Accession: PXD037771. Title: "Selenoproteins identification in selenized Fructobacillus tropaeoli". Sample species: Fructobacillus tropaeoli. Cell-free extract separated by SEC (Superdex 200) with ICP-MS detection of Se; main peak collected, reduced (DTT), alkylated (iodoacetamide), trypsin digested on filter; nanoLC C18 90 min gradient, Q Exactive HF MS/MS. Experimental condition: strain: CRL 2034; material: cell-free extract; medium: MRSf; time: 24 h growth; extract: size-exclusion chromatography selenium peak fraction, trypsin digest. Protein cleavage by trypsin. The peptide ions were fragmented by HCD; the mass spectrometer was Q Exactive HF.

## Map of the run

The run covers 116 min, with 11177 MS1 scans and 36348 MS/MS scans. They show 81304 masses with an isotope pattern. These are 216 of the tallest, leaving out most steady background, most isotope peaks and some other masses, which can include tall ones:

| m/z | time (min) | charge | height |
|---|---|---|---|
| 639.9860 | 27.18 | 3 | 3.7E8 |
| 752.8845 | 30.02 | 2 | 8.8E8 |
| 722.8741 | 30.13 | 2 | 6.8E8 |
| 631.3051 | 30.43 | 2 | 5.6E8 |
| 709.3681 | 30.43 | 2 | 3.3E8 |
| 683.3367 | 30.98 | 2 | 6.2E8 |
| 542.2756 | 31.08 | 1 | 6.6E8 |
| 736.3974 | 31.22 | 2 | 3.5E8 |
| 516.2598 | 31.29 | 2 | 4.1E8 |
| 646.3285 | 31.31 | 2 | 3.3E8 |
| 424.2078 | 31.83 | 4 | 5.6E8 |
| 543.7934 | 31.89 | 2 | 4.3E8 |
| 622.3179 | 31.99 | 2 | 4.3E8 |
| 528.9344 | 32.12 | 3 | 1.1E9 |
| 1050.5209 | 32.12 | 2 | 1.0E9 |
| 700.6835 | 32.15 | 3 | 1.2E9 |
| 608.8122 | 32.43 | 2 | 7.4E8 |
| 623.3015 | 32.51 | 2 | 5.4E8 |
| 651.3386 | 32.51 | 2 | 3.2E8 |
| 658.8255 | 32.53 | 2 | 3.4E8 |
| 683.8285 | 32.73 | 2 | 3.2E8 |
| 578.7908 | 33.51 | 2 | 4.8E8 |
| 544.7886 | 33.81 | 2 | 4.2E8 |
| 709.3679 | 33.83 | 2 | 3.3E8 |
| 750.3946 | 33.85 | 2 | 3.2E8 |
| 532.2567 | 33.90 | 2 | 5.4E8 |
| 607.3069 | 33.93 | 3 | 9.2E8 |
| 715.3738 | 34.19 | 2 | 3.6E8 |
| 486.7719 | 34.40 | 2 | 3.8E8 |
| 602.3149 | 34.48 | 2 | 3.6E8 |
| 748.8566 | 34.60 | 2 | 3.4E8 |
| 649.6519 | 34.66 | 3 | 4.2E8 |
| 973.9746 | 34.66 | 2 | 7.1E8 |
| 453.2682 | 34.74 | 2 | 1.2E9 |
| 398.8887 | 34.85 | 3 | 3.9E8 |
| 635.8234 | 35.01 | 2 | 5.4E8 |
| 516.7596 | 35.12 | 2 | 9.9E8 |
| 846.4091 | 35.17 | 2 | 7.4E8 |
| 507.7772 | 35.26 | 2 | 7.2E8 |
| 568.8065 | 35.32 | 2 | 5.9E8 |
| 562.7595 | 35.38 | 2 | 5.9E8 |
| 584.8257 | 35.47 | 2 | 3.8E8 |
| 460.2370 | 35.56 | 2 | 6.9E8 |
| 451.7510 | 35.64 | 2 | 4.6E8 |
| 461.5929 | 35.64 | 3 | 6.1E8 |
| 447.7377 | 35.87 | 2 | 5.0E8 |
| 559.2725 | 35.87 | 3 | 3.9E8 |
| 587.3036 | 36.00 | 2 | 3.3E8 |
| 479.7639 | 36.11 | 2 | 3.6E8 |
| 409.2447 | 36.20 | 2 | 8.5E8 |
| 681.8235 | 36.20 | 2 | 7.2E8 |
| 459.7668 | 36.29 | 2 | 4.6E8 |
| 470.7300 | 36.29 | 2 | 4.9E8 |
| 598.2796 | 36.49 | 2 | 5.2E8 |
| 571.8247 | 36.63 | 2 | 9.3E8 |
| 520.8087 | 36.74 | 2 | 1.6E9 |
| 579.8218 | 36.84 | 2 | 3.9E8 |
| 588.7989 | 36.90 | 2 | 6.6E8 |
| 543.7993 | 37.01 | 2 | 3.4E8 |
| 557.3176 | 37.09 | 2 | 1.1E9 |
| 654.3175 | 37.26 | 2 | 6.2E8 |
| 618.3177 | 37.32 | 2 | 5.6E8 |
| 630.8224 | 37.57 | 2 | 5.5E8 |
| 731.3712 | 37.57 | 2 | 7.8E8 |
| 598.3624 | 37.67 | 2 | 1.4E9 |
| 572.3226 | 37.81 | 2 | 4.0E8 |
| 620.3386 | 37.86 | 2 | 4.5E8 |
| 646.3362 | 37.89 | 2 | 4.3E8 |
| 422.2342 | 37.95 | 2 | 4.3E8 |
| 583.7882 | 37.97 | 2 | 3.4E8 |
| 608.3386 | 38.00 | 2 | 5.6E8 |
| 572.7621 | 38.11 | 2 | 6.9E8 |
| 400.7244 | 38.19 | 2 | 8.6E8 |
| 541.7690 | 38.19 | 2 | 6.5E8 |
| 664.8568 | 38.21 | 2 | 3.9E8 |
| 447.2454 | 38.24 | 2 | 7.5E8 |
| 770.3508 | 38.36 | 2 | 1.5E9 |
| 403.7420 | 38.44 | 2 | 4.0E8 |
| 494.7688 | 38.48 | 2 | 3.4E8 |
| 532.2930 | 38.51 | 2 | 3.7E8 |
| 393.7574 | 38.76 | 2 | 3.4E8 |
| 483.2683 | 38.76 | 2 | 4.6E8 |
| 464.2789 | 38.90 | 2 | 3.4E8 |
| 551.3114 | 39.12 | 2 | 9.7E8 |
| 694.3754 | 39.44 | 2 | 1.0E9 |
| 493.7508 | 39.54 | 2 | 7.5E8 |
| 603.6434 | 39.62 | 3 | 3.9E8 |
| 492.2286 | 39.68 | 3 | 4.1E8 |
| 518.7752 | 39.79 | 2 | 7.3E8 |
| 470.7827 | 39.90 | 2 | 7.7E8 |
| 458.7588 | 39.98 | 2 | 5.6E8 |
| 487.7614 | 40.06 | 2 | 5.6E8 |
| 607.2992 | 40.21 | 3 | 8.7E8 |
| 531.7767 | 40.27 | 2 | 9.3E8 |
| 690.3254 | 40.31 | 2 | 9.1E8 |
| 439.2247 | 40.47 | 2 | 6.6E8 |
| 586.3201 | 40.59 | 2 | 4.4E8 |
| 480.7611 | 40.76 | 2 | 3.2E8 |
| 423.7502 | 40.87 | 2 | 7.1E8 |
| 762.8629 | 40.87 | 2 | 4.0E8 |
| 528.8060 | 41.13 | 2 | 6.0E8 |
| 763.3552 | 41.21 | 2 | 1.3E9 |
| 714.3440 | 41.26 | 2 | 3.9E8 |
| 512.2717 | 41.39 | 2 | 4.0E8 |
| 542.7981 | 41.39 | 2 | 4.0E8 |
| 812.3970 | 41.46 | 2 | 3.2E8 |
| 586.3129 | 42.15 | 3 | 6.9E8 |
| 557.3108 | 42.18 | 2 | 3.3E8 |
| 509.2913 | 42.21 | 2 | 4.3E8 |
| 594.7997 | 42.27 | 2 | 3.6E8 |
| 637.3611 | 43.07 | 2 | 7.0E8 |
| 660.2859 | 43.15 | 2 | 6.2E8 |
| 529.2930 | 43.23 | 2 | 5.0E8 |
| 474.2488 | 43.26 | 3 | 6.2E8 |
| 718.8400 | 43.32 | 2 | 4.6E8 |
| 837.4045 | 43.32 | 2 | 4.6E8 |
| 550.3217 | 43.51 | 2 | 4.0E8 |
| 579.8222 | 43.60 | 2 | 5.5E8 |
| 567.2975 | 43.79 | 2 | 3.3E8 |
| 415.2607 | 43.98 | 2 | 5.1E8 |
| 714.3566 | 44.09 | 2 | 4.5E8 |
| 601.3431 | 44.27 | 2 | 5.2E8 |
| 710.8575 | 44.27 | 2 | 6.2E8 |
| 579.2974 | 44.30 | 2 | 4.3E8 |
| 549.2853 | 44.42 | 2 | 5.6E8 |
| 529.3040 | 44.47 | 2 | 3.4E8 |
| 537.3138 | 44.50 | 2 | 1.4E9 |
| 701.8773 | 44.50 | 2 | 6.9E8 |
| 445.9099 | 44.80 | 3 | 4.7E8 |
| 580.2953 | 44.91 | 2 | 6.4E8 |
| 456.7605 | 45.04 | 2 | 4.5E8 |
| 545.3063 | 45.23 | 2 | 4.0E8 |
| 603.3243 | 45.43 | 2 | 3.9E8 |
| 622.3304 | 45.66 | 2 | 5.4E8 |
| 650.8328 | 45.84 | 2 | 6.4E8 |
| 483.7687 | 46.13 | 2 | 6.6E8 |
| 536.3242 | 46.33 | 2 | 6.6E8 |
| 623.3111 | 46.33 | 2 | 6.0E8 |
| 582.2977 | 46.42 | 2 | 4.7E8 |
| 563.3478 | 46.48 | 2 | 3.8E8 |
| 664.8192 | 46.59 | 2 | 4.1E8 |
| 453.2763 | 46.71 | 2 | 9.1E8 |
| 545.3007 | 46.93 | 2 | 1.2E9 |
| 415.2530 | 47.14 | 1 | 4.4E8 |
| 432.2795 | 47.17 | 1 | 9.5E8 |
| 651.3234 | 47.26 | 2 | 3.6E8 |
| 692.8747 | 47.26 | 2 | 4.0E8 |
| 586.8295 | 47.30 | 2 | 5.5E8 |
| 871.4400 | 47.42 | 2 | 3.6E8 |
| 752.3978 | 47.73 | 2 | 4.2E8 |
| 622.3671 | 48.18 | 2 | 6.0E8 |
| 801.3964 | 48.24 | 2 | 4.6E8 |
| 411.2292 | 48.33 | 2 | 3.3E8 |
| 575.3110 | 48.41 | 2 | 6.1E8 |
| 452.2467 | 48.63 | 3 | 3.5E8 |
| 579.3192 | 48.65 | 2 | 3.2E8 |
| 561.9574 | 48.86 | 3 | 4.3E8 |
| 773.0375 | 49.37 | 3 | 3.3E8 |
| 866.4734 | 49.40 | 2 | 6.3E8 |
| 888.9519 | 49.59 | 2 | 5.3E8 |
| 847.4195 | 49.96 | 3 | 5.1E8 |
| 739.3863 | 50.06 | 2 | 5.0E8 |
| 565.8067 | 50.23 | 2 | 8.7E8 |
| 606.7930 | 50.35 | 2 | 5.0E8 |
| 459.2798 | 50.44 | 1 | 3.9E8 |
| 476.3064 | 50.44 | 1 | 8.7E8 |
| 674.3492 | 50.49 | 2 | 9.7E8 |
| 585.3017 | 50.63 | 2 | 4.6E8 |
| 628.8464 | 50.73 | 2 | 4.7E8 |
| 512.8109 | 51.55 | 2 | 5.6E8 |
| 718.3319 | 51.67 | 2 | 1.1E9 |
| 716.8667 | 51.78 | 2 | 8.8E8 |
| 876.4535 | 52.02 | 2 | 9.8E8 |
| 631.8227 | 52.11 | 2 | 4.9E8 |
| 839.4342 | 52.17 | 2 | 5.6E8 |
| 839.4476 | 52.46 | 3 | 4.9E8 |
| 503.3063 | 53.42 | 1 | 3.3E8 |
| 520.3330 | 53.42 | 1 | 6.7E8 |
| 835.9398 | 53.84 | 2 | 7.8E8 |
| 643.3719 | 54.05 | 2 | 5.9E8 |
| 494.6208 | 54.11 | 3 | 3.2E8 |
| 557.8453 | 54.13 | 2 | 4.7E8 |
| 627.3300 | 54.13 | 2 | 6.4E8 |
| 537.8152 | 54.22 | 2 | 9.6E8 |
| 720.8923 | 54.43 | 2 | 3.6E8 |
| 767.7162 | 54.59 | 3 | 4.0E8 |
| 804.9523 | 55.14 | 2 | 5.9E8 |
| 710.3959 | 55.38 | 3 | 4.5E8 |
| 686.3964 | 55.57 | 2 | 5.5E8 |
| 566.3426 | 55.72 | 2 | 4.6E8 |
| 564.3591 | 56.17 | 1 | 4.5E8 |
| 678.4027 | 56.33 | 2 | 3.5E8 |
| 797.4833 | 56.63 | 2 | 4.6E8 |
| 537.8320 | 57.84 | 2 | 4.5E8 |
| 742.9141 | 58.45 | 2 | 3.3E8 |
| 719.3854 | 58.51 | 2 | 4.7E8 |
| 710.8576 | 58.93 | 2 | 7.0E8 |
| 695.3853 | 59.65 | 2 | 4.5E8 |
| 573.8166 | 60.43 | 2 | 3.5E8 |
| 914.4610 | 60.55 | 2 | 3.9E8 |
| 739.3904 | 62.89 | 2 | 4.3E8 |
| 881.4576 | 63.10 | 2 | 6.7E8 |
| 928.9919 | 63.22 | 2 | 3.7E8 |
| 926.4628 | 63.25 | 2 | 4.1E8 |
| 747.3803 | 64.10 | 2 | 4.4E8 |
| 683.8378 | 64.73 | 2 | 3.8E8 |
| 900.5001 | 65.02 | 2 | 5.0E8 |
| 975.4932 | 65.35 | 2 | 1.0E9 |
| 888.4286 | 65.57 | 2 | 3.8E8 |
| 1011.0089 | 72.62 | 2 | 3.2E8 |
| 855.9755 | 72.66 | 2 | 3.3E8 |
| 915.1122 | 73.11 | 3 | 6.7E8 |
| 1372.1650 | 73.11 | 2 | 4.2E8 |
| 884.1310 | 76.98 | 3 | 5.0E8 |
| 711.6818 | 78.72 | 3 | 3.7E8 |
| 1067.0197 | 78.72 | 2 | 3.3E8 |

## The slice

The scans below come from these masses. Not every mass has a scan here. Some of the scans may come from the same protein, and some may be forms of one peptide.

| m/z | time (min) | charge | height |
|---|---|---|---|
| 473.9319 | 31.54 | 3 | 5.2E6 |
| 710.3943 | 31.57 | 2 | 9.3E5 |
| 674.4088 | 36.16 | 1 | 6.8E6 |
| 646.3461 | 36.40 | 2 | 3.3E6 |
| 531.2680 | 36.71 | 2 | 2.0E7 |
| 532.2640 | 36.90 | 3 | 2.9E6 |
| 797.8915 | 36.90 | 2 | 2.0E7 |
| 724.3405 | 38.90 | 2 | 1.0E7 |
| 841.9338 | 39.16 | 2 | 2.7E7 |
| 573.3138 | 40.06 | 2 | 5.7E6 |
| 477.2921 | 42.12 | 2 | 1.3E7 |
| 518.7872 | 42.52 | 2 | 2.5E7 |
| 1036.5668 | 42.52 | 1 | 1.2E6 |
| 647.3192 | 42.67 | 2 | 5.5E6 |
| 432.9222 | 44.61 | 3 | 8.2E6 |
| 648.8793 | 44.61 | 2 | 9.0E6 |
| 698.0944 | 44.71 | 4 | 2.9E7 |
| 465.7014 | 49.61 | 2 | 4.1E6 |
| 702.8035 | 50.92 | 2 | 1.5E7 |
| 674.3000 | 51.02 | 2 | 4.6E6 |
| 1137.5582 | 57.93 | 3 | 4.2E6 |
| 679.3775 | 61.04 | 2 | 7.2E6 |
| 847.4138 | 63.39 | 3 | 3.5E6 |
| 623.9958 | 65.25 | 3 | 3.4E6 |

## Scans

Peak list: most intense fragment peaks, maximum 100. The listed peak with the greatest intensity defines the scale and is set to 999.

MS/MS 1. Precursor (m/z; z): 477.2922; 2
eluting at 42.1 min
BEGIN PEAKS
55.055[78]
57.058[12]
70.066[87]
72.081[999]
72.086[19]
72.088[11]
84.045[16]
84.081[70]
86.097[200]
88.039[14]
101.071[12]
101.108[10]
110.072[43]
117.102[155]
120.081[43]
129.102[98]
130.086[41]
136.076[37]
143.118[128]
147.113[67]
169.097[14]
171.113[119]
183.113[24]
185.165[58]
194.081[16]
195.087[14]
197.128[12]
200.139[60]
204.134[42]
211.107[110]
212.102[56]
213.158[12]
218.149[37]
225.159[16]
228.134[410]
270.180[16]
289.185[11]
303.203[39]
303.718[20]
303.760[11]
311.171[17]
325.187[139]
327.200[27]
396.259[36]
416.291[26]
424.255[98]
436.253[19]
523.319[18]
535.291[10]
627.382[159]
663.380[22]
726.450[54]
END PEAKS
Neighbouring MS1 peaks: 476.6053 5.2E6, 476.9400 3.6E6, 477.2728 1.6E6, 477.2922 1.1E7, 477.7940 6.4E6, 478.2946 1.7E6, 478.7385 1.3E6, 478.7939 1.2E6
Proposed sequence: VQVPNLVGK (99%)
Protein: non-specific serine/threonine protein kinase (R53137_KAKDMLNK_00324, A0ABN9YL50)
Fragment matches:
| m/z | ion |
|---|---|
| 147.113 | y1 |
| 204.134 | y2 |
| 303.203 | y3 |
| 416.291 | y4 |
| 627.382 | y6 |
| 726.450 | y7 |
| 228.134 | b2 |
| 327.200 | b3 |
| 424.255 | b4 |
| 129.102 | y1-H2O |
| 130.086 | y1-NH3 |
| 211.107 | b2-NH3 |
| 200.139 | a2 |
| 396.259 | a4 |
| 185.165 | int. LV-CO |
| 197.128 | int. VP |
| 212.102 | int. PN |
| 213.158 | int. LV |
| 311.171 | int. VPN |
| 325.187 | int. QVP |
| 70.066 | imm P |
| 72.081 | imm V |
| 84.045 | imm Q-NH3 |
| 84.081 | imm K-NH3 |
| 86.097 | imm L/I |
| 101.071 | imm Q |
| 101.108 | imm K |
Probably co-isolated: VAVIGSTHAGVFAAK (3+), giving b2 171.113, y2 218.149, b3 270.180, y3 289.185, y4 436.253, y7 663.380

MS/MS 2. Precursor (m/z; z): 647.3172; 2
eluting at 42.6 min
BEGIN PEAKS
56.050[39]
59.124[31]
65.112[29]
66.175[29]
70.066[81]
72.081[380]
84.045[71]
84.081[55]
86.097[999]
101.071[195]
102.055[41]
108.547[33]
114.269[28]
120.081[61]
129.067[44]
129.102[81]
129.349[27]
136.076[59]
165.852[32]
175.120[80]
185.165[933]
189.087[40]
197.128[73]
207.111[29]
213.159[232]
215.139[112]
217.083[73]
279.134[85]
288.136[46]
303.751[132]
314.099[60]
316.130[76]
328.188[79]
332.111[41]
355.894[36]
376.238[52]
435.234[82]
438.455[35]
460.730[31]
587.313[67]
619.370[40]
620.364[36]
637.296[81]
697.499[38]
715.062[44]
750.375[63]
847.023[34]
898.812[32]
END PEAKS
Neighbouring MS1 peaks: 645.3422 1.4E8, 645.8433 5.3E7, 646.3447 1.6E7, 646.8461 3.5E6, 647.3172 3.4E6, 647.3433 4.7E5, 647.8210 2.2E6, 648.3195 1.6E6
Proposed sequence: LVDTDLSDRPY (98%)
Protein: non-specific serine/threonine protein kinase (R53137_KAKDMLNK_00324, A0ABN9YL50)
Fragment matches:
| m/z | ion |
|---|---|
| 279.134 | y2 |
| 435.234 | y3 |
| 637.296 | y5 |
| 750.375 | y6 |
| 213.159 | b2 |
| 328.188 | b3 |
| 185.165 | a2 |
| 189.087 | int. DT-CO |
| 217.083 | int. DT |
| 314.099 | int. DTD-H2O |
| 332.111 | int. DTD |
| 70.066 | imm P |
| 72.081 | imm V |
| 86.097 | imm L/I |
| 136.076 | imm Y |

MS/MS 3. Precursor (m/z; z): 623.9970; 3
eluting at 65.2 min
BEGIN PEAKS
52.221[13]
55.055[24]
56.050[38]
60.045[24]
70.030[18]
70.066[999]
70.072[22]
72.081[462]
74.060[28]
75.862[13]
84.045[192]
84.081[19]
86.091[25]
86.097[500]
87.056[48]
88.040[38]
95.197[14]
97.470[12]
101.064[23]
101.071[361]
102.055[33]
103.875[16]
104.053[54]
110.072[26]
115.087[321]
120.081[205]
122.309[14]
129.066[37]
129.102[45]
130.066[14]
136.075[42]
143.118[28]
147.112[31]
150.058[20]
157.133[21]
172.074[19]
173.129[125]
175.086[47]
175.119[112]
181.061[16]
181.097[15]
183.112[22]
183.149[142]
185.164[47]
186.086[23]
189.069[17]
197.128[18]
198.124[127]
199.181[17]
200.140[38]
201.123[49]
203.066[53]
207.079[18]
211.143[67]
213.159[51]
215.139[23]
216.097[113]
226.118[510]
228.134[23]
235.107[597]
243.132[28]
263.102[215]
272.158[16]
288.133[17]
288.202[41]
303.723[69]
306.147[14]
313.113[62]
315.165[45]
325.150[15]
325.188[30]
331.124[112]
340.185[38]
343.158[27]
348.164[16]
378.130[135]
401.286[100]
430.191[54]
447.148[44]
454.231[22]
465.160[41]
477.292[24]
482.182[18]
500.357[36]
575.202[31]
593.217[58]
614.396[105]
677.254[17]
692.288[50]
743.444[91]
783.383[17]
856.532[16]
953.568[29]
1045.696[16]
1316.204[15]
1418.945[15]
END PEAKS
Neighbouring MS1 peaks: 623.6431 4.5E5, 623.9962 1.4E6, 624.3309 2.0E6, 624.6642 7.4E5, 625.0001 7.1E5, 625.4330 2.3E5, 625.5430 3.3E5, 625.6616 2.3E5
Proposed sequence: DFDSQVPQPLENVILR (99%)
Protein: non-specific serine/threonine protein kinase (R53137_KAKDMLNK_00324, A0ABN9YL50)
Fragment matches:
| m/z | ion |
|---|---|
| 175.119 | y1 |
| 288.202 | y2 |
| 401.286 | y3 |
| 500.357 | y4 |
| 614.396 | y5 |
| 743.444 | y6 |
| 856.532 | y7 |
| 953.568 | y8 |
| 477.292 | y8²⁺ |
| 263.102 | b2 |
| 378.130 | b3 |
| 465.160 | b4 |
| 593.217 | b5 |
| 692.288 | b6 |
| 447.148 | b4-H2O |
| 575.202 | b5-H2O |
| 88.040 | a1 |
| 235.107 | a2 |
| 183.149 | int. PL-CO |
| 185.164 | int. VI-CO |
| 197.128 | int. VP |
| 198.124 | int. PQ-CO |
| 200.140 | int. QV-CO |
| 203.066 | int. DS |
| 211.143 | int. PL |
| 213.159 | int. VI |
| 215.139 | int. LE-CO |
| 216.097 | int. SQ |
| 226.118 | int. PQ |
| 228.134 | int. QV |
| 243.132 | int. LE |
| 313.113 | int. DSQ-H2O |
| 315.165 | int. SQV |
| 325.150 | int. ENV-H2O |
| 325.188 | int. QVP |
| 331.124 | int. DSQ |
| 340.185 | int. PLE |
| 343.158 | int. ENV |
| 430.191 | int. DSQV |
| 454.231 | int. PLEN |
| 60.045 | imm S |
| 70.066 | imm P |
| 72.081 | imm V |
| 84.045 | imm E-H2O |
| 86.097 | imm L/I |
| 87.056 | imm N |
| 101.071 | imm Q |
| 102.055 | imm E |
| 120.081 | imm F |

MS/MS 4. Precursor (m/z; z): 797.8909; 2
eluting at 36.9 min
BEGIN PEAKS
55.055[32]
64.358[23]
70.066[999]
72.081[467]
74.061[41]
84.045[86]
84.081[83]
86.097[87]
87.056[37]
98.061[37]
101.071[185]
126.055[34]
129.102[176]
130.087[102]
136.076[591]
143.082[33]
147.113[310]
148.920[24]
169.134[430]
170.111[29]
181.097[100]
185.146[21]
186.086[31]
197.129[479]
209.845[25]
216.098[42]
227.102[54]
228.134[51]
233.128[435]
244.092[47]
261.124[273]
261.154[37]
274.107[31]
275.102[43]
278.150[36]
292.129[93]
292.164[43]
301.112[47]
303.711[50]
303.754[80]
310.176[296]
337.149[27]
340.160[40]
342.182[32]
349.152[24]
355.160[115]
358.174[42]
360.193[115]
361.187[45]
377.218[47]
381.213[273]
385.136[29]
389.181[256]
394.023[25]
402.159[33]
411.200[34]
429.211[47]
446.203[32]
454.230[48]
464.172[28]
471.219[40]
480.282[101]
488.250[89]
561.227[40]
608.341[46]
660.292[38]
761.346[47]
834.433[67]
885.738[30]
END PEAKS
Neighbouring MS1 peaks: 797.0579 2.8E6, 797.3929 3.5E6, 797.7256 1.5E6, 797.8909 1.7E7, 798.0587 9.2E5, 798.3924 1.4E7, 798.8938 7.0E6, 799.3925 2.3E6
Proposed sequence: VPYQGDTPEQVAYK (99%)
Protein: non-specific serine/threonine protein kinase (R53137_KAKDMLNK_00324, A0ABN9YL50)
Fragment matches:
| m/z | ion |
|---|---|
| 147.113 | y1 |
| 310.176 | y2 |
| 381.213 | y3 |
| 480.282 | y4 |
| 608.341 | y5 |
| 834.433 | y7 |
| 197.129 | b2 |
| 360.193 | b3 |
| 488.250 | b4 |
| 660.292 | b6 |
| 761.346 | b7 |
| 129.102 | y1-H2O |
| 130.087 | y1-NH3 |
| 292.164 | y2-H2O |
| 342.182 | b3-H2O |
| 471.219 | b4-NH3 |
| 169.134 | a2 |
| 186.086 | int. QG |
| 227.102 | int. PE |
| 228.134 | int. QV |
| 233.128 | int. PY-CO |
| 261.124 | int. PY |
| 292.129 | int. YQ |
| 301.112 | int. QGD |
| 337.149 | int. PEQ-H2O |
| 349.152 | int. YQG |
| 355.160 | int. PEQ |
| 389.181 | int. PYQ |
| 402.159 | int. QGDT |
| 446.203 | int. PYQG |
| 454.230 | int. PEQV |
| 561.227 | int. PYQGD |
| 70.066 | imm P |
| 72.081 | imm V |
| 74.061 | imm T |
| 84.045 | imm E-H2O |
| 84.081 | imm K-NH3 |
| 101.071 | imm Q |
| 136.076 | imm Y |

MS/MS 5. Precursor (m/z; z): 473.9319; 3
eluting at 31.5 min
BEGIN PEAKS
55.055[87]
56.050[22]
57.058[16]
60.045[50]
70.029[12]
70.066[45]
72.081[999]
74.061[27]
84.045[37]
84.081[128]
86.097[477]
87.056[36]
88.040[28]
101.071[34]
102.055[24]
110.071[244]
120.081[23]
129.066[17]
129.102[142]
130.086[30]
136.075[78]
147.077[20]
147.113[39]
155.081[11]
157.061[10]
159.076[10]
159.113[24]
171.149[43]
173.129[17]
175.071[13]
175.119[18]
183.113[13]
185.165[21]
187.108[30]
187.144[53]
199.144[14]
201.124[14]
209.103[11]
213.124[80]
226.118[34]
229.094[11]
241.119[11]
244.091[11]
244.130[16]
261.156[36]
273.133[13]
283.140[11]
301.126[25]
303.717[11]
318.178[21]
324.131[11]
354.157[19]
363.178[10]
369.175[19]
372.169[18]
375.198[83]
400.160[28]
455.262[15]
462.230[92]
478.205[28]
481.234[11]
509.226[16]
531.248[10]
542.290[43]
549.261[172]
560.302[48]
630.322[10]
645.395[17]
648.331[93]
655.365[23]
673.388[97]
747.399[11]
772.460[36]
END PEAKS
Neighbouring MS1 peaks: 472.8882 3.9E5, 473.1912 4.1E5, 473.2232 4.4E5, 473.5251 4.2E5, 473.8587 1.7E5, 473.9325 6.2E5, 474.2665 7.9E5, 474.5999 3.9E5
Proposed sequence: KGTSVSLVVSSGGNK (99%)
Protein: non-specific serine/threonine protein kinase (R53137_KAKDMLNK_00324, A0ABN9YL50)
Fragment matches:
| m/z | ion |
|---|---|
| 147.113 | y1 |
| 74.061 | y1²⁺ |
| 261.156 | y2 |
| 318.178 | y3 |
| 375.198 | y4 |
| 462.230 | y5 |
| 549.261 | y6 |
| 648.331 | y7 |
| 747.399 | y8 |
| 560.302 | b6 |
| 673.388 | b7 |
| 772.460 | b8 |
| 129.102 | y1-H2O |
| 130.086 | y1-NH3 |
| 244.130 | y2-NH3 |
| 531.248 | y6-H2O |
| 630.322 | y7-H2O |
| 455.262 | b5-H2O |
| 542.290 | b6-H2O |
| 645.395 | a7 |
| 147.077 | int. SS-CO |
| 157.061 | int. SS-H2O |
| 159.076 | int. GT |
| 159.113 | int. SV-CO |
| 171.149 | int. VV-CO |
| 173.129 | int. SL-CO |
| 175.071 | int. SS |
| 183.113 | int. SL-H2O |
| 187.108 | int. SV |
| 199.144 | int. VV |
| 201.124 | int. SL |
| 229.094 | int. GGN |
| 60.045 | imm S |
| 72.081 | imm V |
| 84.081 | imm K-NH3 |
| 86.097 | imm L/I |
| 87.056 | imm N |

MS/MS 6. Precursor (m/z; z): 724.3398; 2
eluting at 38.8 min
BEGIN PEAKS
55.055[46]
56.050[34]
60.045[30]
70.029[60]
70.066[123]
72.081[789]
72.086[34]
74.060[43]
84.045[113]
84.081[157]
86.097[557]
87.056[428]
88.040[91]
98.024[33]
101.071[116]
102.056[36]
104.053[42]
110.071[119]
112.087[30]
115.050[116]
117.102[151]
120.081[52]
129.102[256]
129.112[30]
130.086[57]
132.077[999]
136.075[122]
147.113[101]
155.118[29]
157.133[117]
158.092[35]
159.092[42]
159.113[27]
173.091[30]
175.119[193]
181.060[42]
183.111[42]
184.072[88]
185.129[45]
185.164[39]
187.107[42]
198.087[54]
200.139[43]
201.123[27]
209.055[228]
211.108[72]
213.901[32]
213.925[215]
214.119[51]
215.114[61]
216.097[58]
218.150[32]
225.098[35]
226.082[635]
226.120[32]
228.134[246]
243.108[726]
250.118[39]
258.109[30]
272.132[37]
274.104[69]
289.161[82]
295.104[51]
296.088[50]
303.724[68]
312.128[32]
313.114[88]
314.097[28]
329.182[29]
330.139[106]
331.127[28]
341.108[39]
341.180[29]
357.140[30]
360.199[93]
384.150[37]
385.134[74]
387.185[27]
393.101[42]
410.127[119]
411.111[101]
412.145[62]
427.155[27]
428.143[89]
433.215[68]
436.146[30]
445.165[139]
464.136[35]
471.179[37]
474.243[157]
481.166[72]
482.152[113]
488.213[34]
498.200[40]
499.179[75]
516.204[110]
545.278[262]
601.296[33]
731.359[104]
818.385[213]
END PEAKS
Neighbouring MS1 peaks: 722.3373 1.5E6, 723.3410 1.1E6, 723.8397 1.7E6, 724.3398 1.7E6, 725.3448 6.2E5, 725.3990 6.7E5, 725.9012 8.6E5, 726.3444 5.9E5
Proposed sequence: NQSDAISWANANR at M+1 (99%)
Protein: non-specific serine/threonine protein kinase (R53137_KAKDMLNK_00324, A0ABN9YL50)
Fragment matches:
| m/z | ion |
|---|---|
| 175.119 | y1 |
| 289.161 | y2 |
| 360.199 | y3 |
| 474.243 | y4 |
| 545.278 | y5 |
| 731.359 | y6 |
| 818.385 | y7 |
| 243.108 | b2 |
| 330.139 | b3 |
| 445.165 | b4 |
| 516.204 | b5 |
| 158.092 | y1-NH3 |
| 272.132 | y2-NH3 |
| 225.098 | b2-H2O |
| 226.082 | b2-NH3 |
| 312.128 | b3-H2O |
| 313.114 | b3-NH3 |
| 427.155 | b4-H2O |
| 428.143 | b4-NH3 |
| 499.179 | b5-NH3 |
| 87.056 | a1 |
| 215.114 | a2 |
| 488.213 | a5 |
| 274.104 | int. SDA |
| 331.127 | int. QSD |
| 387.185 | int. SDAI |
| 60.045 | imm S |
| 84.045 | imm Q-NH3 |
| 86.097 | imm L/I |
| 88.040 | imm D |
| 101.071 | imm Q |
| 112.087 | imm R-NH3 |
| 129.112 | imm R |
| 159.092 | imm W |

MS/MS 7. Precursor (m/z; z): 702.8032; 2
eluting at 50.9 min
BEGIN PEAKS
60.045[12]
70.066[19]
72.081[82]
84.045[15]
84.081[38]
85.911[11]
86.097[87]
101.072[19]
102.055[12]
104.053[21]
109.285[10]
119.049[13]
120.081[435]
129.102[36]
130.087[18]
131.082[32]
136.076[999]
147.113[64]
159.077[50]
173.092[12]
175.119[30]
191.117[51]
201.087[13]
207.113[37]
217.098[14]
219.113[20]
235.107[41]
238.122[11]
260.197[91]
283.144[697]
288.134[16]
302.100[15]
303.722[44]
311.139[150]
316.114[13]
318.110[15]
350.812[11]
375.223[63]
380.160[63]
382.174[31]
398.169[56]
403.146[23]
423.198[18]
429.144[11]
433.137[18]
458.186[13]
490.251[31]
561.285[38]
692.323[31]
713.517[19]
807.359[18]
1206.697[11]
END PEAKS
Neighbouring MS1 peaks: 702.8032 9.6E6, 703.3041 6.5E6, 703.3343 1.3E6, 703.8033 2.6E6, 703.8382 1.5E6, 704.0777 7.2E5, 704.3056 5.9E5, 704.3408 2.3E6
Proposed sequence: YFSAEDMADDLK (99%)
Protein: non-specific serine/threonine protein kinase (R53137_KAKDMLNK_00324, A0ABN9YL50)
Fragment matches:
| m/z | ion |
|---|---|
| 147.113 | y1 |
| 260.197 | y2 |
| 375.223 | y3 |
| 490.251 | y4 |
| 561.285 | y5 |
| 692.323 | y6 |
| 807.359 | y7 |
| 311.139 | b2 |
| 398.169 | b3 |
| 129.102 | y1-H2O |
| 130.087 | y1-NH3 |
| 380.160 | b3-H2O |
| 283.144 | a2 |
| 131.082 | int. SA-CO |
| 159.077 | int. SA |
| 173.092 | int. AE-CO |
| 201.087 | int. AE |
| 207.113 | int. FS-CO |
| 217.098 | int. FS-H2O |
| 235.107 | int. FS |
| 302.100 | int. ADD |
| 316.114 | int. AED |
| 318.110 | int. DMA |
| 403.146 | int. SAED |
| 433.137 | int. DMAD |
| 60.045 | imm S |
| 84.045 | imm E-H2O |
| 84.081 | imm K-NH3 |
| 86.097 | imm L/I |
| 102.055 | imm E |
| 104.053 | imm M |
| 120.081 | imm F |
| 136.076 | imm Y |

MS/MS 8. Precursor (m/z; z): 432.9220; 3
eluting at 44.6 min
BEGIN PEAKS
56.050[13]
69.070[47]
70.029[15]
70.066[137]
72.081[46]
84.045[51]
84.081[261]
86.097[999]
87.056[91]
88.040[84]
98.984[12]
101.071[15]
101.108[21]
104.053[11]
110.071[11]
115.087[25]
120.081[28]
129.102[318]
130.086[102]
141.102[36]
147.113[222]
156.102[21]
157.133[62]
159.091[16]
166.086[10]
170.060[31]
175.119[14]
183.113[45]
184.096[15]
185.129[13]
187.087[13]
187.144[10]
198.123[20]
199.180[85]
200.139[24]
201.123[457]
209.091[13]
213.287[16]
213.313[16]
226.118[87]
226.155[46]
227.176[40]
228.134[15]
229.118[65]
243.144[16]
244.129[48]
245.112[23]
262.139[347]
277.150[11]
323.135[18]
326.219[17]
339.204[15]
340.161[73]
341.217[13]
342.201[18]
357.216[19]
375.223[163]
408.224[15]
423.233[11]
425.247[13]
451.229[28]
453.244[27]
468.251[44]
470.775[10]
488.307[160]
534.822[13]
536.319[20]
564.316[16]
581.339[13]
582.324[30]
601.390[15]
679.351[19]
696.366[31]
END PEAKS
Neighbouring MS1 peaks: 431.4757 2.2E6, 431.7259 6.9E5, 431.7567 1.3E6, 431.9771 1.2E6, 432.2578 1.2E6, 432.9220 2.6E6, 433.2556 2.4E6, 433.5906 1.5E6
Proposed sequence: DLKPQNILIDK (99%)
Protein: non-specific serine/threonine protein kinase (R53137_KAKDMLNK_00324, A0ABN9YL50)
Fragment matches:
| m/z | ion |
|---|---|
| 147.113 | y1 |
| 262.139 | y2 |
| 375.223 | y3 |
| 488.307 | y4 |
| 601.390 | y5 |
| 470.775 | y8²⁺ |
| 534.822 | y9²⁺ |
| 229.118 | b2 |
| 357.216 | b3 |
| 582.324 | b5 |
| 696.366 | b6 |
| 129.102 | y1-H2O |
| 130.086 | y1-NH3 |
| 244.129 | y2-H2O |
| 245.112 | y2-NH3 |
| 339.204 | b3-H2O |
| 564.316 | b5-H2O |
| 88.040 | a1 |
| 201.123 | a2 |
| 198.123 | int. PQ-CO |
| 199.180 | int. IL-CO |
| 200.139 | int. NI-CO |
| 226.118 | int. PQ |
| 226.155 | int. KP |
| 227.176 | int. IL |
| 228.134 | int. NI |
| 340.161 | int. PQN |
| 341.217 | int. NIL |
| 342.201 | int. LID |
| 453.244 | int. PQNI |
| 70.066 | imm P |
| 84.045 | imm Q-NH3 |
| 84.081 | imm K-NH3 |
| 86.097 | imm L/I |
| 87.056 | imm N |
| 101.071 | imm Q |
| 101.108 | imm K |

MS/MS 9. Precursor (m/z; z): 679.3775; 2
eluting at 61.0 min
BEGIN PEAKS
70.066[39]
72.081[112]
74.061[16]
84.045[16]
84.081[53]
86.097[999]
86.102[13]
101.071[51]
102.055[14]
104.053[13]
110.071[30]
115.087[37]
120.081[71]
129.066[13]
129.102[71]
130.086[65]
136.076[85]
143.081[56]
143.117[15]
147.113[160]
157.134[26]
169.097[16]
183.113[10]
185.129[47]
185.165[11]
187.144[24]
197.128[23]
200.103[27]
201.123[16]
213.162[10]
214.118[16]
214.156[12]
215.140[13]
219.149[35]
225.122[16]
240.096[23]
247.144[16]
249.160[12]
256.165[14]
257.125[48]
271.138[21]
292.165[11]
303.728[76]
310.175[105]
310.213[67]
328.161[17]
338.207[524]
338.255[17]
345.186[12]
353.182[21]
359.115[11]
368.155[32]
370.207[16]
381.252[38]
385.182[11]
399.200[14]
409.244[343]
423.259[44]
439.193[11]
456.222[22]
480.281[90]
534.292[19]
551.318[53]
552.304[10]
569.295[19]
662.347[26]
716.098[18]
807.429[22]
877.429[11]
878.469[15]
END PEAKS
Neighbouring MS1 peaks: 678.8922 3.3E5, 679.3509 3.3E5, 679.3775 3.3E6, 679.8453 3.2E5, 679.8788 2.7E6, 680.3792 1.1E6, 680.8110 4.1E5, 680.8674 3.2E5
Proposed sequence: [Gln->pyro-Glu]-QLLAAAQQQLYK (99%)
Protein: Membrane protein insertase YidC (yidC, A0ABN9YWA0)
Fragment matches:
| m/z | ion |
|---|---|
| 147.113 | y1 |
| 310.175 | y2 |
| 423.259 | y3 |
| 878.469 | y7 |
| 225.122 | b2 |
| 338.207 | b3 |
| 409.244 | b4 |
| 480.281 | b5 |
| 551.318 | b6 |
| 807.429 | b8 |
| 129.102 | y1-H2O |
| 130.086 | y1-NH3 |
| 292.165 | y2-H2O |
| 534.292 | b6-NH3 |
| 662.347 | b7-NH3 |
| 84.045 | a1 |
| 197.128 | a2 |
| 310.213 | a3 |
| 381.252 | a4 |
| 115.087 | int. AA-CO |
| 143.081 | int. AA |
| 157.134 | int. LA-CO |
| 185.129 | int. LA |
| 200.103 | int. AQ |
| 214.118 | int. AAA |
| 256.165 | int. LAA |
| 257.125 | int. QQ |
| 271.138 | int. AAQ |
| 328.161 | int. AQQ |
| 370.207 | int. QQL |
| 385.182 | int. QQQ |
| 399.200 | int. AAQQ |
| 456.222 | int. AQQQ |
| 84.081 | imm K-NH3 |
| 86.097 | imm L/I |
| 101.071 | imm Q |
| 136.076 | imm Y |

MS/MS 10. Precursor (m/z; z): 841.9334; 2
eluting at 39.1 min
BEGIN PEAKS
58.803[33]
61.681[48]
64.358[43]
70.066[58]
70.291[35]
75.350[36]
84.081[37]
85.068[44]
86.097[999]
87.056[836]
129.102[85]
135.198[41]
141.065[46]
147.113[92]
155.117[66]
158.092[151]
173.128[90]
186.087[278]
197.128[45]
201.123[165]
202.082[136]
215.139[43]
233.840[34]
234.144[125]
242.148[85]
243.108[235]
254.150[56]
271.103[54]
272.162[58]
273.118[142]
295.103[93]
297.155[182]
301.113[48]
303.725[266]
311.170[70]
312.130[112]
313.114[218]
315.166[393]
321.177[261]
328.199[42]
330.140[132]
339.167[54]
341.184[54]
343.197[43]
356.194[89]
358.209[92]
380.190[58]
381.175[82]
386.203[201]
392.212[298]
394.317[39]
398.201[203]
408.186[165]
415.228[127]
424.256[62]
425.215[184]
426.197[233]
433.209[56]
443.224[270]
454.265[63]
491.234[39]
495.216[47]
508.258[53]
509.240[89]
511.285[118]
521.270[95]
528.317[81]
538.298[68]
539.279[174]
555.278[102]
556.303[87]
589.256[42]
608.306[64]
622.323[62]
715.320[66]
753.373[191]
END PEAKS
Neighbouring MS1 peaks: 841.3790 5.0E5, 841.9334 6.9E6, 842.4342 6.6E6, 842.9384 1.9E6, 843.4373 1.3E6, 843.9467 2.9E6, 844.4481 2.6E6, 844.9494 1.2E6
Proposed sequence: LSNAGLTVSSPTYASSK (99%)
Protein: non-specific serine/threonine protein kinase (R53137_KAKDMLNK_00324, A0ABN9YL50)
Fragment matches:
| m/z | ion |
|---|---|
| 147.113 | y1 |
| 234.144 | y2 |
| 321.177 | y3 |
| 392.212 | y4 |
| 555.278 | y5 |
| 753.373 | y7 |
| 201.123 | b2 |
| 315.166 | b3 |
| 386.203 | b4 |
| 443.224 | b5 |
| 556.303 | b6 |
| 129.102 | y1-H2O |
| 297.155 | b3-H2O |
| 425.215 | b5-H2O |
| 426.197 | b5-NH3 |
| 538.298 | b6-H2O |
| 539.279 | b6-NH3 |
| 173.128 | a2 |
| 358.209 | a4 |
| 415.228 | a5 |
| 528.317 | a6 |
| 158.092 | int. NA-CO |
| 186.087 | int. NA |
| 197.128 | int. LT-H2O |
| 202.082 | int. SN |
| 215.139 | int. LT |
| 242.148 | int. AGL |
| 243.108 | int. NAG |
| 254.150 | int. GLT-H2O |
| 272.162 | int. GLT |
| 273.118 | int. SNA |
| 330.140 | int. SNAG |
| 343.197 | int. AGLT |
| 356.194 | int. NAGL |
| 433.209 | int. PTYA |
| 70.066 | imm P |
| 84.081 | imm K-NH3 |
| 86.097 | imm L/I |
| 87.056 | imm N |

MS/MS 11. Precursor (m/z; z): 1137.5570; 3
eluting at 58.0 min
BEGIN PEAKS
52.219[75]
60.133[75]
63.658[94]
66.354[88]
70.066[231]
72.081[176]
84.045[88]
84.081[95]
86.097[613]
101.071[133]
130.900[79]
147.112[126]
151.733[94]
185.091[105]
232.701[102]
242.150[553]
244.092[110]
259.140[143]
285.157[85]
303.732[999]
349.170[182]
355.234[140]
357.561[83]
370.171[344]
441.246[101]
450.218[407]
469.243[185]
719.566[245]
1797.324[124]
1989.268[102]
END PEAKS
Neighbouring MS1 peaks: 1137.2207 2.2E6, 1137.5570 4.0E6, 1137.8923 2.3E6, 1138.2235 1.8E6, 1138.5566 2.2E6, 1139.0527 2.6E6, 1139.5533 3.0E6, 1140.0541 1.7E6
Proposed sequence: IQLSFNFTNSNQPSGQVIAQDTPSGSQITSDK at M+1 (55%)
Protein: non-specific serine/threonine protein kinase (R53137_KAKDMLNK_00324, A0ABN9YL50), if the peptide is right
Fragment matches:
| m/z | ion |
|---|---|
| 147.112 | y1 |
| 349.170 | y3 |
| 450.218 | y4 |
| 242.150 | b2 |
| 355.234 | b3 |
| 185.091 | int. PS |
| 244.092 | int. QD |
| 285.157 | int. GQV |
| 370.171 | int. QPSG |
| 469.243 | int. PSGQV |
| 70.066 | imm P |
| 72.081 | imm V |
| 84.045 | imm Q-NH3 |
| 84.081 | imm K-NH3 |
| 86.097 | imm L/I |
| 101.071 | imm Q |

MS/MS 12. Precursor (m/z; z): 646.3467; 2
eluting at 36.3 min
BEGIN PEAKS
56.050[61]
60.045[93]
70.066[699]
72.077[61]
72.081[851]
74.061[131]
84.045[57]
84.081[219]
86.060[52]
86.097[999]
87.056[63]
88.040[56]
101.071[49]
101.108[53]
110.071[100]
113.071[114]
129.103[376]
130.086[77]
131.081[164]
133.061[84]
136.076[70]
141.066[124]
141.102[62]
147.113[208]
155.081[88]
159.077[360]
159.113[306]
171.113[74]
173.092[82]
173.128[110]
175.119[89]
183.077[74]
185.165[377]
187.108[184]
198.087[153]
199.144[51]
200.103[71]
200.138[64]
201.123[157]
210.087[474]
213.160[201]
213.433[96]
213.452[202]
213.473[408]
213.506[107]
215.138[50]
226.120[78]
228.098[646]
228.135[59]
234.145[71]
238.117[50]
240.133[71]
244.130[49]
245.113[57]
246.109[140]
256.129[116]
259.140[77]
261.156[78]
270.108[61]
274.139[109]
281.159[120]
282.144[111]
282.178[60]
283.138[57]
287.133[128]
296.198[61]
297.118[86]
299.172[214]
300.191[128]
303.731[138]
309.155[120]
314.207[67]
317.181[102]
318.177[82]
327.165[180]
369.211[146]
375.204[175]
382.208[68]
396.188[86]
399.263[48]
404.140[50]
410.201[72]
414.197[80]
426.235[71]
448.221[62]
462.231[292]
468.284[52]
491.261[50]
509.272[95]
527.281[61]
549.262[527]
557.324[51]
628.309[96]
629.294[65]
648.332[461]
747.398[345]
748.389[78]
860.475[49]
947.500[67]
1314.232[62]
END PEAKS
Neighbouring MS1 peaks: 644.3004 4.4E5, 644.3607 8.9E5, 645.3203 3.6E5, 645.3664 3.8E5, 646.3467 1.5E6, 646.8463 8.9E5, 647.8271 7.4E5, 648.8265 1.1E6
Relative to scan 5, this peptide measures about 128.10 Da lighter. The peaks in common include that scan's y1, y2, y3, y5, y6, y7 and y8.
Proposed sequence: GTSVSLVVSSGGNK (99%)
Protein: non-specific serine/threonine protein kinase (R53137_KAKDMLNK_00324, A0ABN9YL50)
Fragment matches:
| m/z | ion |
|---|---|
| 147.113 | y1 |
| 261.156 | y2 |
| 318.177 | y3 |
| 462.231 | y5 |
| 549.262 | y6 |
| 648.332 | y7 |
| 747.398 | y8 |
| 159.077 | b2 |
| 246.109 | b3 |
| 129.103 | y1-H2O |
| 130.086 | y1-NH3 |
| 244.130 | y2-NH3 |
| 141.066 | b2-H2O |
| 228.098 | b3-H2O |
| 327.165 | b4-H2O |
| 414.197 | b5-H2O |
| 527.281 | b6-H2O |
| 131.081 | a2 |
| 256.129 | int. SVS-H2O |
| 274.139 | int. SVS |
| 300.191 | int. VSL |
| 399.263 | int. VSLV |
| 60.045 | imm S |
| 72.081 | imm V |
| 74.061 | imm T |
| 84.081 | imm K-NH3 |
| 86.097 | imm L/I |
| 87.056 | imm N |
| 101.108 | imm K |

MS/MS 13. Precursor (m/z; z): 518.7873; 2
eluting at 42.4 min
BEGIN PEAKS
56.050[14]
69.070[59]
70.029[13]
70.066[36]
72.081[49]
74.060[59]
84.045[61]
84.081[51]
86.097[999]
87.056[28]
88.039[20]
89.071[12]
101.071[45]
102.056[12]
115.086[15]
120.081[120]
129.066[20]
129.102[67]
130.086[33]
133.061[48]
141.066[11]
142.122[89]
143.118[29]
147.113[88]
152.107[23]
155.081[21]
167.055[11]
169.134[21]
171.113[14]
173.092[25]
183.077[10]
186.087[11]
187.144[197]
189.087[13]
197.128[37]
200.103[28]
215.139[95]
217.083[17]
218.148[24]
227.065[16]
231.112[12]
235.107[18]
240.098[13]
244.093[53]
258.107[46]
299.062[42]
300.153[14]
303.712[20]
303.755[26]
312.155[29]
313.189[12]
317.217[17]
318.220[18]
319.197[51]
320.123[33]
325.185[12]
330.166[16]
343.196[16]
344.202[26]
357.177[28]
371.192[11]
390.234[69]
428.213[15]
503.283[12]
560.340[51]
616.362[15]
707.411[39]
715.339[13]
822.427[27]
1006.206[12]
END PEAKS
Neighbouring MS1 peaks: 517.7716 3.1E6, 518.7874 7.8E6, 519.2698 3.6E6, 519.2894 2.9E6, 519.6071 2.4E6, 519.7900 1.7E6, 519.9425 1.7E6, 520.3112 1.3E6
Proposed sequence: ITDFGIATAK (99%)
Protein: non-specific serine/threonine protein kinase (R53137_KAKDMLNK_00324, A0ABN9YL50)
Fragment matches:
| m/z | ion |
|---|---|
| 147.113 | y1 |
| 218.148 | y2 |
| 319.197 | y3 |
| 390.234 | y4 |
| 560.340 | y6 |
| 707.411 | y7 |
| 215.139 | b2 |
| 330.166 | b3 |
| 129.102 | y1-H2O |
| 130.086 | y1-NH3 |
| 197.128 | b2-H2O |
| 312.155 | b3-H2O |
| 187.144 | a2 |
| 143.118 | int. GI-CO |
| 155.081 | int. AT-H2O |
| 171.113 | int. GI |
| 173.092 | int. AT |
| 189.087 | int. TD-CO |
| 217.083 | int. TD |
| 320.123 | int. DFG |
| 343.196 | int. GIAT |
| 74.060 | imm T |
| 84.081 | imm K-NH3 |
| 86.097 | imm L/I |
| 88.039 | imm D |
| 120.081 | imm F |

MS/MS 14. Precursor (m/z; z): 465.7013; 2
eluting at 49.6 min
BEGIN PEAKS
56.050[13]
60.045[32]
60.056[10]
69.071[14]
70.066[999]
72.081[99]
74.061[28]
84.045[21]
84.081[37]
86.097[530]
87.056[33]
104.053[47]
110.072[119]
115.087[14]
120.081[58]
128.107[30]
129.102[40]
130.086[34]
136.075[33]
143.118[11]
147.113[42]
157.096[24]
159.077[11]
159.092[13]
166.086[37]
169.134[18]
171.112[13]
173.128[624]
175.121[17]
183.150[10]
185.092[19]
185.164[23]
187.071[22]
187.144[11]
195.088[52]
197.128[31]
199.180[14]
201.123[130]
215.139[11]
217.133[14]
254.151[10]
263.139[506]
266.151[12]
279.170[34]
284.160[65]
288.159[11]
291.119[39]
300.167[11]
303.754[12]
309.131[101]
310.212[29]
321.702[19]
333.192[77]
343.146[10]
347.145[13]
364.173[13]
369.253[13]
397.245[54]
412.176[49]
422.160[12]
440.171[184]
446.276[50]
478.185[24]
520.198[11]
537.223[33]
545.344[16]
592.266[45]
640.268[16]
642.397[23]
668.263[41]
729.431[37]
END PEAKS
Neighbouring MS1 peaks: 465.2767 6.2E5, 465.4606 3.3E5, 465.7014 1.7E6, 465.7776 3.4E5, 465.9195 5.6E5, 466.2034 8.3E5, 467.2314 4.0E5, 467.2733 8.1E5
Proposed sequence: HGNMPMPF (99%)
Protein: non-specific serine/threonine protein kinase (R53137_KAKDMLNK_00324, A0ABN9YL50)
Fragment matches:
| m/z | ion |
|---|---|
| 166.086 | y1 |
| 263.139 | y2 |
| 195.088 | b2 |
| 309.131 | b3 |
| 440.171 | b4 |
| 537.223 | b5 |
| 668.263 | b6 |
| 291.119 | b3-H2O |
| 422.160 | b4-H2O |
| 520.198 | b5-NH3 |
| 412.176 | a4 |
| 640.268 | a6 |
| 343.146 | int. NMP |
| 70.066 | imm P |
| 87.056 | imm N |
| 104.053 | imm M |
| 110.072 | imm H |
| 120.081 | imm F |

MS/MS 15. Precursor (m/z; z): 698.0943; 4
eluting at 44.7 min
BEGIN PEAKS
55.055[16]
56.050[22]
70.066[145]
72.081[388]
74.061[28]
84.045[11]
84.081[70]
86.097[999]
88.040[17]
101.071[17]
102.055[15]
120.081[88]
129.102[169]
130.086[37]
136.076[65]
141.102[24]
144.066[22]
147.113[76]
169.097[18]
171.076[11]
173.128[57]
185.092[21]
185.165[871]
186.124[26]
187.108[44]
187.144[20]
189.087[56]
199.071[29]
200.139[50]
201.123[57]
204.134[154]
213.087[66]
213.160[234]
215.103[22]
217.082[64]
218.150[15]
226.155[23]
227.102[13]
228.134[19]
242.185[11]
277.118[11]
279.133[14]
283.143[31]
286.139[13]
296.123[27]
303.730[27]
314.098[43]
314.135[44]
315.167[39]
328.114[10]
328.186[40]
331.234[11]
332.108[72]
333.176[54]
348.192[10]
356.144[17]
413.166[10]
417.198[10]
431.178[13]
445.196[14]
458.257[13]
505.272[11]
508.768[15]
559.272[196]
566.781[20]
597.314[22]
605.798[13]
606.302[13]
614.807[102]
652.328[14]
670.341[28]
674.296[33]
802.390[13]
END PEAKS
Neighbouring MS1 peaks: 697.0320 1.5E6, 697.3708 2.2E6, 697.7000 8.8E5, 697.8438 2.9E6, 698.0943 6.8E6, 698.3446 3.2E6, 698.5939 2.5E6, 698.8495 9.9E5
Proposed sequence: LVDTDLSDRPYVADPDTLKDPEEGK at M+1 (90%)
Protein: non-specific serine/threonine protein kinase (R53137_KAKDMLNK_00324, A0ABN9YL50)
Fragment matches:
| m/z | ion |
|---|---|
| 147.113 | y1 |
| 74.061 | y1²⁺ |
| 204.134 | y2 |
| 333.176 | y3 |
| 559.272 | y5 |
| 674.296 | y6 |
| 802.390 | y7 |
| 508.768 | y9²⁺ |
| 614.807 | y11²⁺ |
| 213.160 | b2 |
| 328.186 | b3 |
| 129.102 | y1-H2O |
| 130.086 | y1-NH3 |
| 186.124 | y2-H2O |
| 187.108 | y2-NH3 |
| 315.167 | y3-H2O |
| 445.196 | y4-NH3 |
| 605.798 | y11-H2O²⁺ |
| 185.165 | a2 |
| 173.128 | int. LS-CO |
| 185.092 | int. DP-CO |
| 189.087 | int. DT-CO |
| 199.071 | int. DT-H2O |
| 201.123 | int. LS |
| 213.087 | int. DP |
| 215.103 | int. VD |
| 217.082 | int. DT |
| 227.102 | int. PE |
| 242.185 | int. LK |
| 286.139 | int. VAD |
| 296.123 | int. PDT-H2O |
| 314.098 | int. DTD-H2O |
| 314.135 | int. PDT |
| 328.114 | int. DPD |
| 332.108 | int. DTD |
| 356.144 | int. PEE |
| 413.166 | int. PEEG |
| 417.198 | int. TDLS |
| 431.178 | int. VDTD |
| 670.341 | int. PDTLKD |
| 70.066 | imm P |
| 72.081 | imm V |
| 84.045 | imm E-H2O |
| 84.081 | imm K-NH3 |
| 86.097 | imm L/I |
| 88.040 | imm D |
| 102.055 | imm E |
| 136.076 | imm Y |
| 606.302 | y11-H2O²⁺ isotope |

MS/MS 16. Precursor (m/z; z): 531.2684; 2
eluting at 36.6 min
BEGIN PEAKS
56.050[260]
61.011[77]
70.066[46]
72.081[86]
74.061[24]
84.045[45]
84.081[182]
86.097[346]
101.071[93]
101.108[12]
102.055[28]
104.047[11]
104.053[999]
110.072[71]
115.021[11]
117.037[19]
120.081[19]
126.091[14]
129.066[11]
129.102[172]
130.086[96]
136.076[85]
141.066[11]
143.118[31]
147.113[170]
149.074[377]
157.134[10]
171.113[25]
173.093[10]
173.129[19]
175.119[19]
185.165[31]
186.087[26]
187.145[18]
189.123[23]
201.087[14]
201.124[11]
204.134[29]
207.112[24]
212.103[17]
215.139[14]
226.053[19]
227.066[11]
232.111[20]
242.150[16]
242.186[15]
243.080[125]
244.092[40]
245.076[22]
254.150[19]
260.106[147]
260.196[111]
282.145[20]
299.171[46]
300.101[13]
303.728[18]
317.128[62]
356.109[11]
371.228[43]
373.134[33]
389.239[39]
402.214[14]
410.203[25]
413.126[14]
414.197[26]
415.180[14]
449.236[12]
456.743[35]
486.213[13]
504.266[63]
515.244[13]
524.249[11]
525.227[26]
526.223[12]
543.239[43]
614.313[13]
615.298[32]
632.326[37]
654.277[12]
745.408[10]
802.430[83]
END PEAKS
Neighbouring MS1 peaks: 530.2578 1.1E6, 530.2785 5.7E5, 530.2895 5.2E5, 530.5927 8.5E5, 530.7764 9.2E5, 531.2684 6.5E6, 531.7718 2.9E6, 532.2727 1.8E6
Proposed sequence: MQGLQDEIK (99%)
Protein: Membrane protein insertase YidC (yidC, A0ABN9YWA0)
Fragment matches:
| m/z | ion |
|---|---|
| 147.113 | y1 |
| 260.196 | y2 |
| 389.239 | y3 |
| 504.266 | y4 |
| 632.326 | y5 |
| 745.408 | y6 |
| 802.430 | y7 |
| 260.106 | b2 |
| 317.128 | b3 |
| 129.102 | y1-H2O |
| 130.086 | y1-NH3 |
| 242.186 | y2-H2O |
| 371.228 | y3-H2O |
| 614.313 | y5-H2O |
| 615.298 | y5-NH3 |
| 456.743 | y8-H2O²⁺ |
| 243.080 | b2-NH3 |
| 300.101 | b3-NH3 |
| 232.111 | a2 |
| 143.118 | int. GL-CO |
| 171.113 | int. GL |
| 186.087 | int. QG |
| 227.066 | int. DE-H2O |
| 242.150 | int. LQ |
| 244.092 | int. QD |
| 245.076 | int. DE |
| 299.171 | int. QGL |
| 373.134 | int. QDE |
| 414.197 | int. GLQD |
| 84.045 | imm E-H2O |
| 84.081 | imm K-NH3 |
| 86.097 | imm L/I |
| 101.071 | imm Q |
| 101.108 | imm K |
| 102.055 | imm E |
| 104.053 | imm M |

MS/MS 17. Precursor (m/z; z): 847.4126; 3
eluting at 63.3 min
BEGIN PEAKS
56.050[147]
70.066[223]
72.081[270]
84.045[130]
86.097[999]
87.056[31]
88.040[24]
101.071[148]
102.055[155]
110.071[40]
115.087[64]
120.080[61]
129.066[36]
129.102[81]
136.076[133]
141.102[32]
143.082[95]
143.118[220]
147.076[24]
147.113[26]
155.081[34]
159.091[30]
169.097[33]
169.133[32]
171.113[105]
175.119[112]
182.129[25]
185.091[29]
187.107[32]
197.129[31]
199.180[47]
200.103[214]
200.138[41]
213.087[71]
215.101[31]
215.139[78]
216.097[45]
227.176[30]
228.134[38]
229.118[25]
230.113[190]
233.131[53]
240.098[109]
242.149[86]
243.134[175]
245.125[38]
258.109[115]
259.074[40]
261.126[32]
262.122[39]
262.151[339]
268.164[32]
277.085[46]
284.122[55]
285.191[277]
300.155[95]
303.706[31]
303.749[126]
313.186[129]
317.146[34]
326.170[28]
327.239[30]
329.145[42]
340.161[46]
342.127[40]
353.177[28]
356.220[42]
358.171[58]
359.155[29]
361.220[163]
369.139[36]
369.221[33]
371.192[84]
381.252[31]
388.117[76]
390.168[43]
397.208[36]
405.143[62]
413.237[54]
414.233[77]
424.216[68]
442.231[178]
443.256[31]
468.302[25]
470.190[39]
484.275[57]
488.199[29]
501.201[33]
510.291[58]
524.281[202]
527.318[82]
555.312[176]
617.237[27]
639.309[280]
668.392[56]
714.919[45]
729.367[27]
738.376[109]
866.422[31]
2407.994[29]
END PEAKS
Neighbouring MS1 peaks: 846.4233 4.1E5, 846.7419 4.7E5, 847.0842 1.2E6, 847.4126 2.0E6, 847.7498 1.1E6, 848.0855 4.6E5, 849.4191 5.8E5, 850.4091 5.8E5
Proposed sequence: no confident match

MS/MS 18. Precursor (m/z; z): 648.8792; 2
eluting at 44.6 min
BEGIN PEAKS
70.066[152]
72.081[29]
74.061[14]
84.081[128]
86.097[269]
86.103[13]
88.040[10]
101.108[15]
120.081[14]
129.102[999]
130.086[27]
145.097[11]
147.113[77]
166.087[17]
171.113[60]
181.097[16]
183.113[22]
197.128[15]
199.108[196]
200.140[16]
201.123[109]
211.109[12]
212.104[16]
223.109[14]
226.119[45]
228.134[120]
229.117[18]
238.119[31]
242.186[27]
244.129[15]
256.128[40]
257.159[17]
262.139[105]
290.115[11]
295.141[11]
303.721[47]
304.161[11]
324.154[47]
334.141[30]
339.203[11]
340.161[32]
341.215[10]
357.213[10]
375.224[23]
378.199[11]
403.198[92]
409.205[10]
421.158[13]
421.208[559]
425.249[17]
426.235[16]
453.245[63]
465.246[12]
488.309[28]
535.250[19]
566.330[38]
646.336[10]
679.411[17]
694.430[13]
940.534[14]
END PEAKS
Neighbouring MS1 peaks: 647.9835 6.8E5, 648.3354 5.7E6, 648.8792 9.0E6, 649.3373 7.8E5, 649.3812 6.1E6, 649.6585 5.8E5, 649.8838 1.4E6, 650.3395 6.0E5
The same neutral mass as scan 8, in a different charge state and at about the same time. The peaks in common include that scan's b2, b3, y1, y2, y3 and y4.
Proposed sequence: DLKPQNILIDK (99%)
Protein: non-specific serine/threonine protein kinase (R53137_KAKDMLNK_00324, A0ABN9YL50)
Fragment matches:
| m/z | ion |
|---|---|
| 147.113 | y1 |
| 262.139 | y2 |
| 375.224 | y3 |
| 488.309 | y4 |
| 940.534 | y8 |
| 229.117 | b2 |
| 357.213 | b3 |
| 129.102 | y1-H2O |
| 130.086 | y1-NH3 |
| 244.129 | y2-H2O |
| 211.109 | b2-H2O |
| 339.203 | b3-H2O |
| 88.040 | a1 |
| 201.123 | a2 |
| 340.161 | int. PQN |
| 453.245 | int. PQNI |
| 566.330 | int. PQNIL |
| 679.411 | int. PQNILI |
| 70.066 | imm P |
| 84.081 | imm K-NH3 |
| 86.097 | imm L/I |
| 101.108 | imm K |

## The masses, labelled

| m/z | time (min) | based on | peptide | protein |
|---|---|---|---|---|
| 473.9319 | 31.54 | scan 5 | KGTSVSLVVSSGGNK | non-specific serine/threonine protein kinase (A0ABN9YL50) |
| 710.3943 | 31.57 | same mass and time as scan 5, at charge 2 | KGTSVSLVVSSGGNK | non-specific serine/threonine protein kinase (A0ABN9YL50) |
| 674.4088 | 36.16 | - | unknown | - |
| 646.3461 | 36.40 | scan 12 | GTSVSLVVSSGGNK | non-specific serine/threonine protein kinase (A0ABN9YL50) |
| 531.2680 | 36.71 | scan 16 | MQGLQDEIK | yidC |
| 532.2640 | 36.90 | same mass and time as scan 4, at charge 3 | VPYQGDTPEQVAYK | non-specific serine/threonine protein kinase (A0ABN9YL50) |
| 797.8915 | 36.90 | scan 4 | VPYQGDTPEQVAYK | non-specific serine/threonine protein kinase (A0ABN9YL50) |
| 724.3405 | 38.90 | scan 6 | NQSDAISWANANR at M+1 | non-specific serine/threonine protein kinase (A0ABN9YL50) |
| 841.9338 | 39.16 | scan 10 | LSNAGLTVSSPTYASSK | non-specific serine/threonine protein kinase (A0ABN9YL50) |
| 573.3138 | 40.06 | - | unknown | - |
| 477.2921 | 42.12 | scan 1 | VQVPNLVGK | non-specific serine/threonine protein kinase (A0ABN9YL50) |
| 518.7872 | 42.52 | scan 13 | ITDFGIATAK | non-specific serine/threonine protein kinase (A0ABN9YL50) |
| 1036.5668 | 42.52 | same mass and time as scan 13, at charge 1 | ITDFGIATAK | non-specific serine/threonine protein kinase (A0ABN9YL50) |
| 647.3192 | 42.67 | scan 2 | LVDTDLSDRPY | non-specific serine/threonine protein kinase (A0ABN9YL50) |
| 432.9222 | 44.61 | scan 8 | DLKPQNILIDK | non-specific serine/threonine protein kinase (A0ABN9YL50) |
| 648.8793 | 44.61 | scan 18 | DLKPQNILIDK | non-specific serine/threonine protein kinase (A0ABN9YL50) |
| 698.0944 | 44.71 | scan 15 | LVDTDLSDRPYVADPDTLKDPEEGK at M+1 | non-specific serine/threonine protein kinase (A0ABN9YL50) |
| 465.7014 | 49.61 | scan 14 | HGNMPMPF | non-specific serine/threonine protein kinase (A0ABN9YL50) |
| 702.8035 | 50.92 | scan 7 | YFSAEDMADDLK | non-specific serine/threonine protein kinase (A0ABN9YL50) |
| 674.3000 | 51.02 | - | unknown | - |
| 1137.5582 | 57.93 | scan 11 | IQLSFNFTNSNQPSGQVIAQDTPSGSQITSDK at M+1 (uncertain) | non-specific serine/threonine protein kinase (A0ABN9YL50), if the peptide is right |
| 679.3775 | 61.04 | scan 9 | [Gln->pyro-Glu]-QLLAAAQQQLYK | yidC |
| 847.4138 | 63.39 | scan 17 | unknown | - |
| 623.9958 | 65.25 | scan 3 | DFDSQVPQPLENVILR | non-specific serine/threonine protein kinase (A0ABN9YL50) |

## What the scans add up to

- Scans 1, 2, 3, 4, 5, 6, 7, 8, 10, 12, 13, 14, 15 and 18: 13 peptides of non-specific serine/threonine protein kinase (R53137_KAKDMLNK_00324, A0ABN9YL50). These scans cover residues 134-144, 150-159, 208-229, 232-247, 257-268, 291-315, 404-420, 440-454 and 523-544 of its 622 residues. Scan 11 may belong here too.
- Scans 9 and 16: 2 peptides of Membrane protein insertase YidC (yidC, A0ABN9YWA0). These scans cover residues 94-102 and 117-128 of its 282 residues.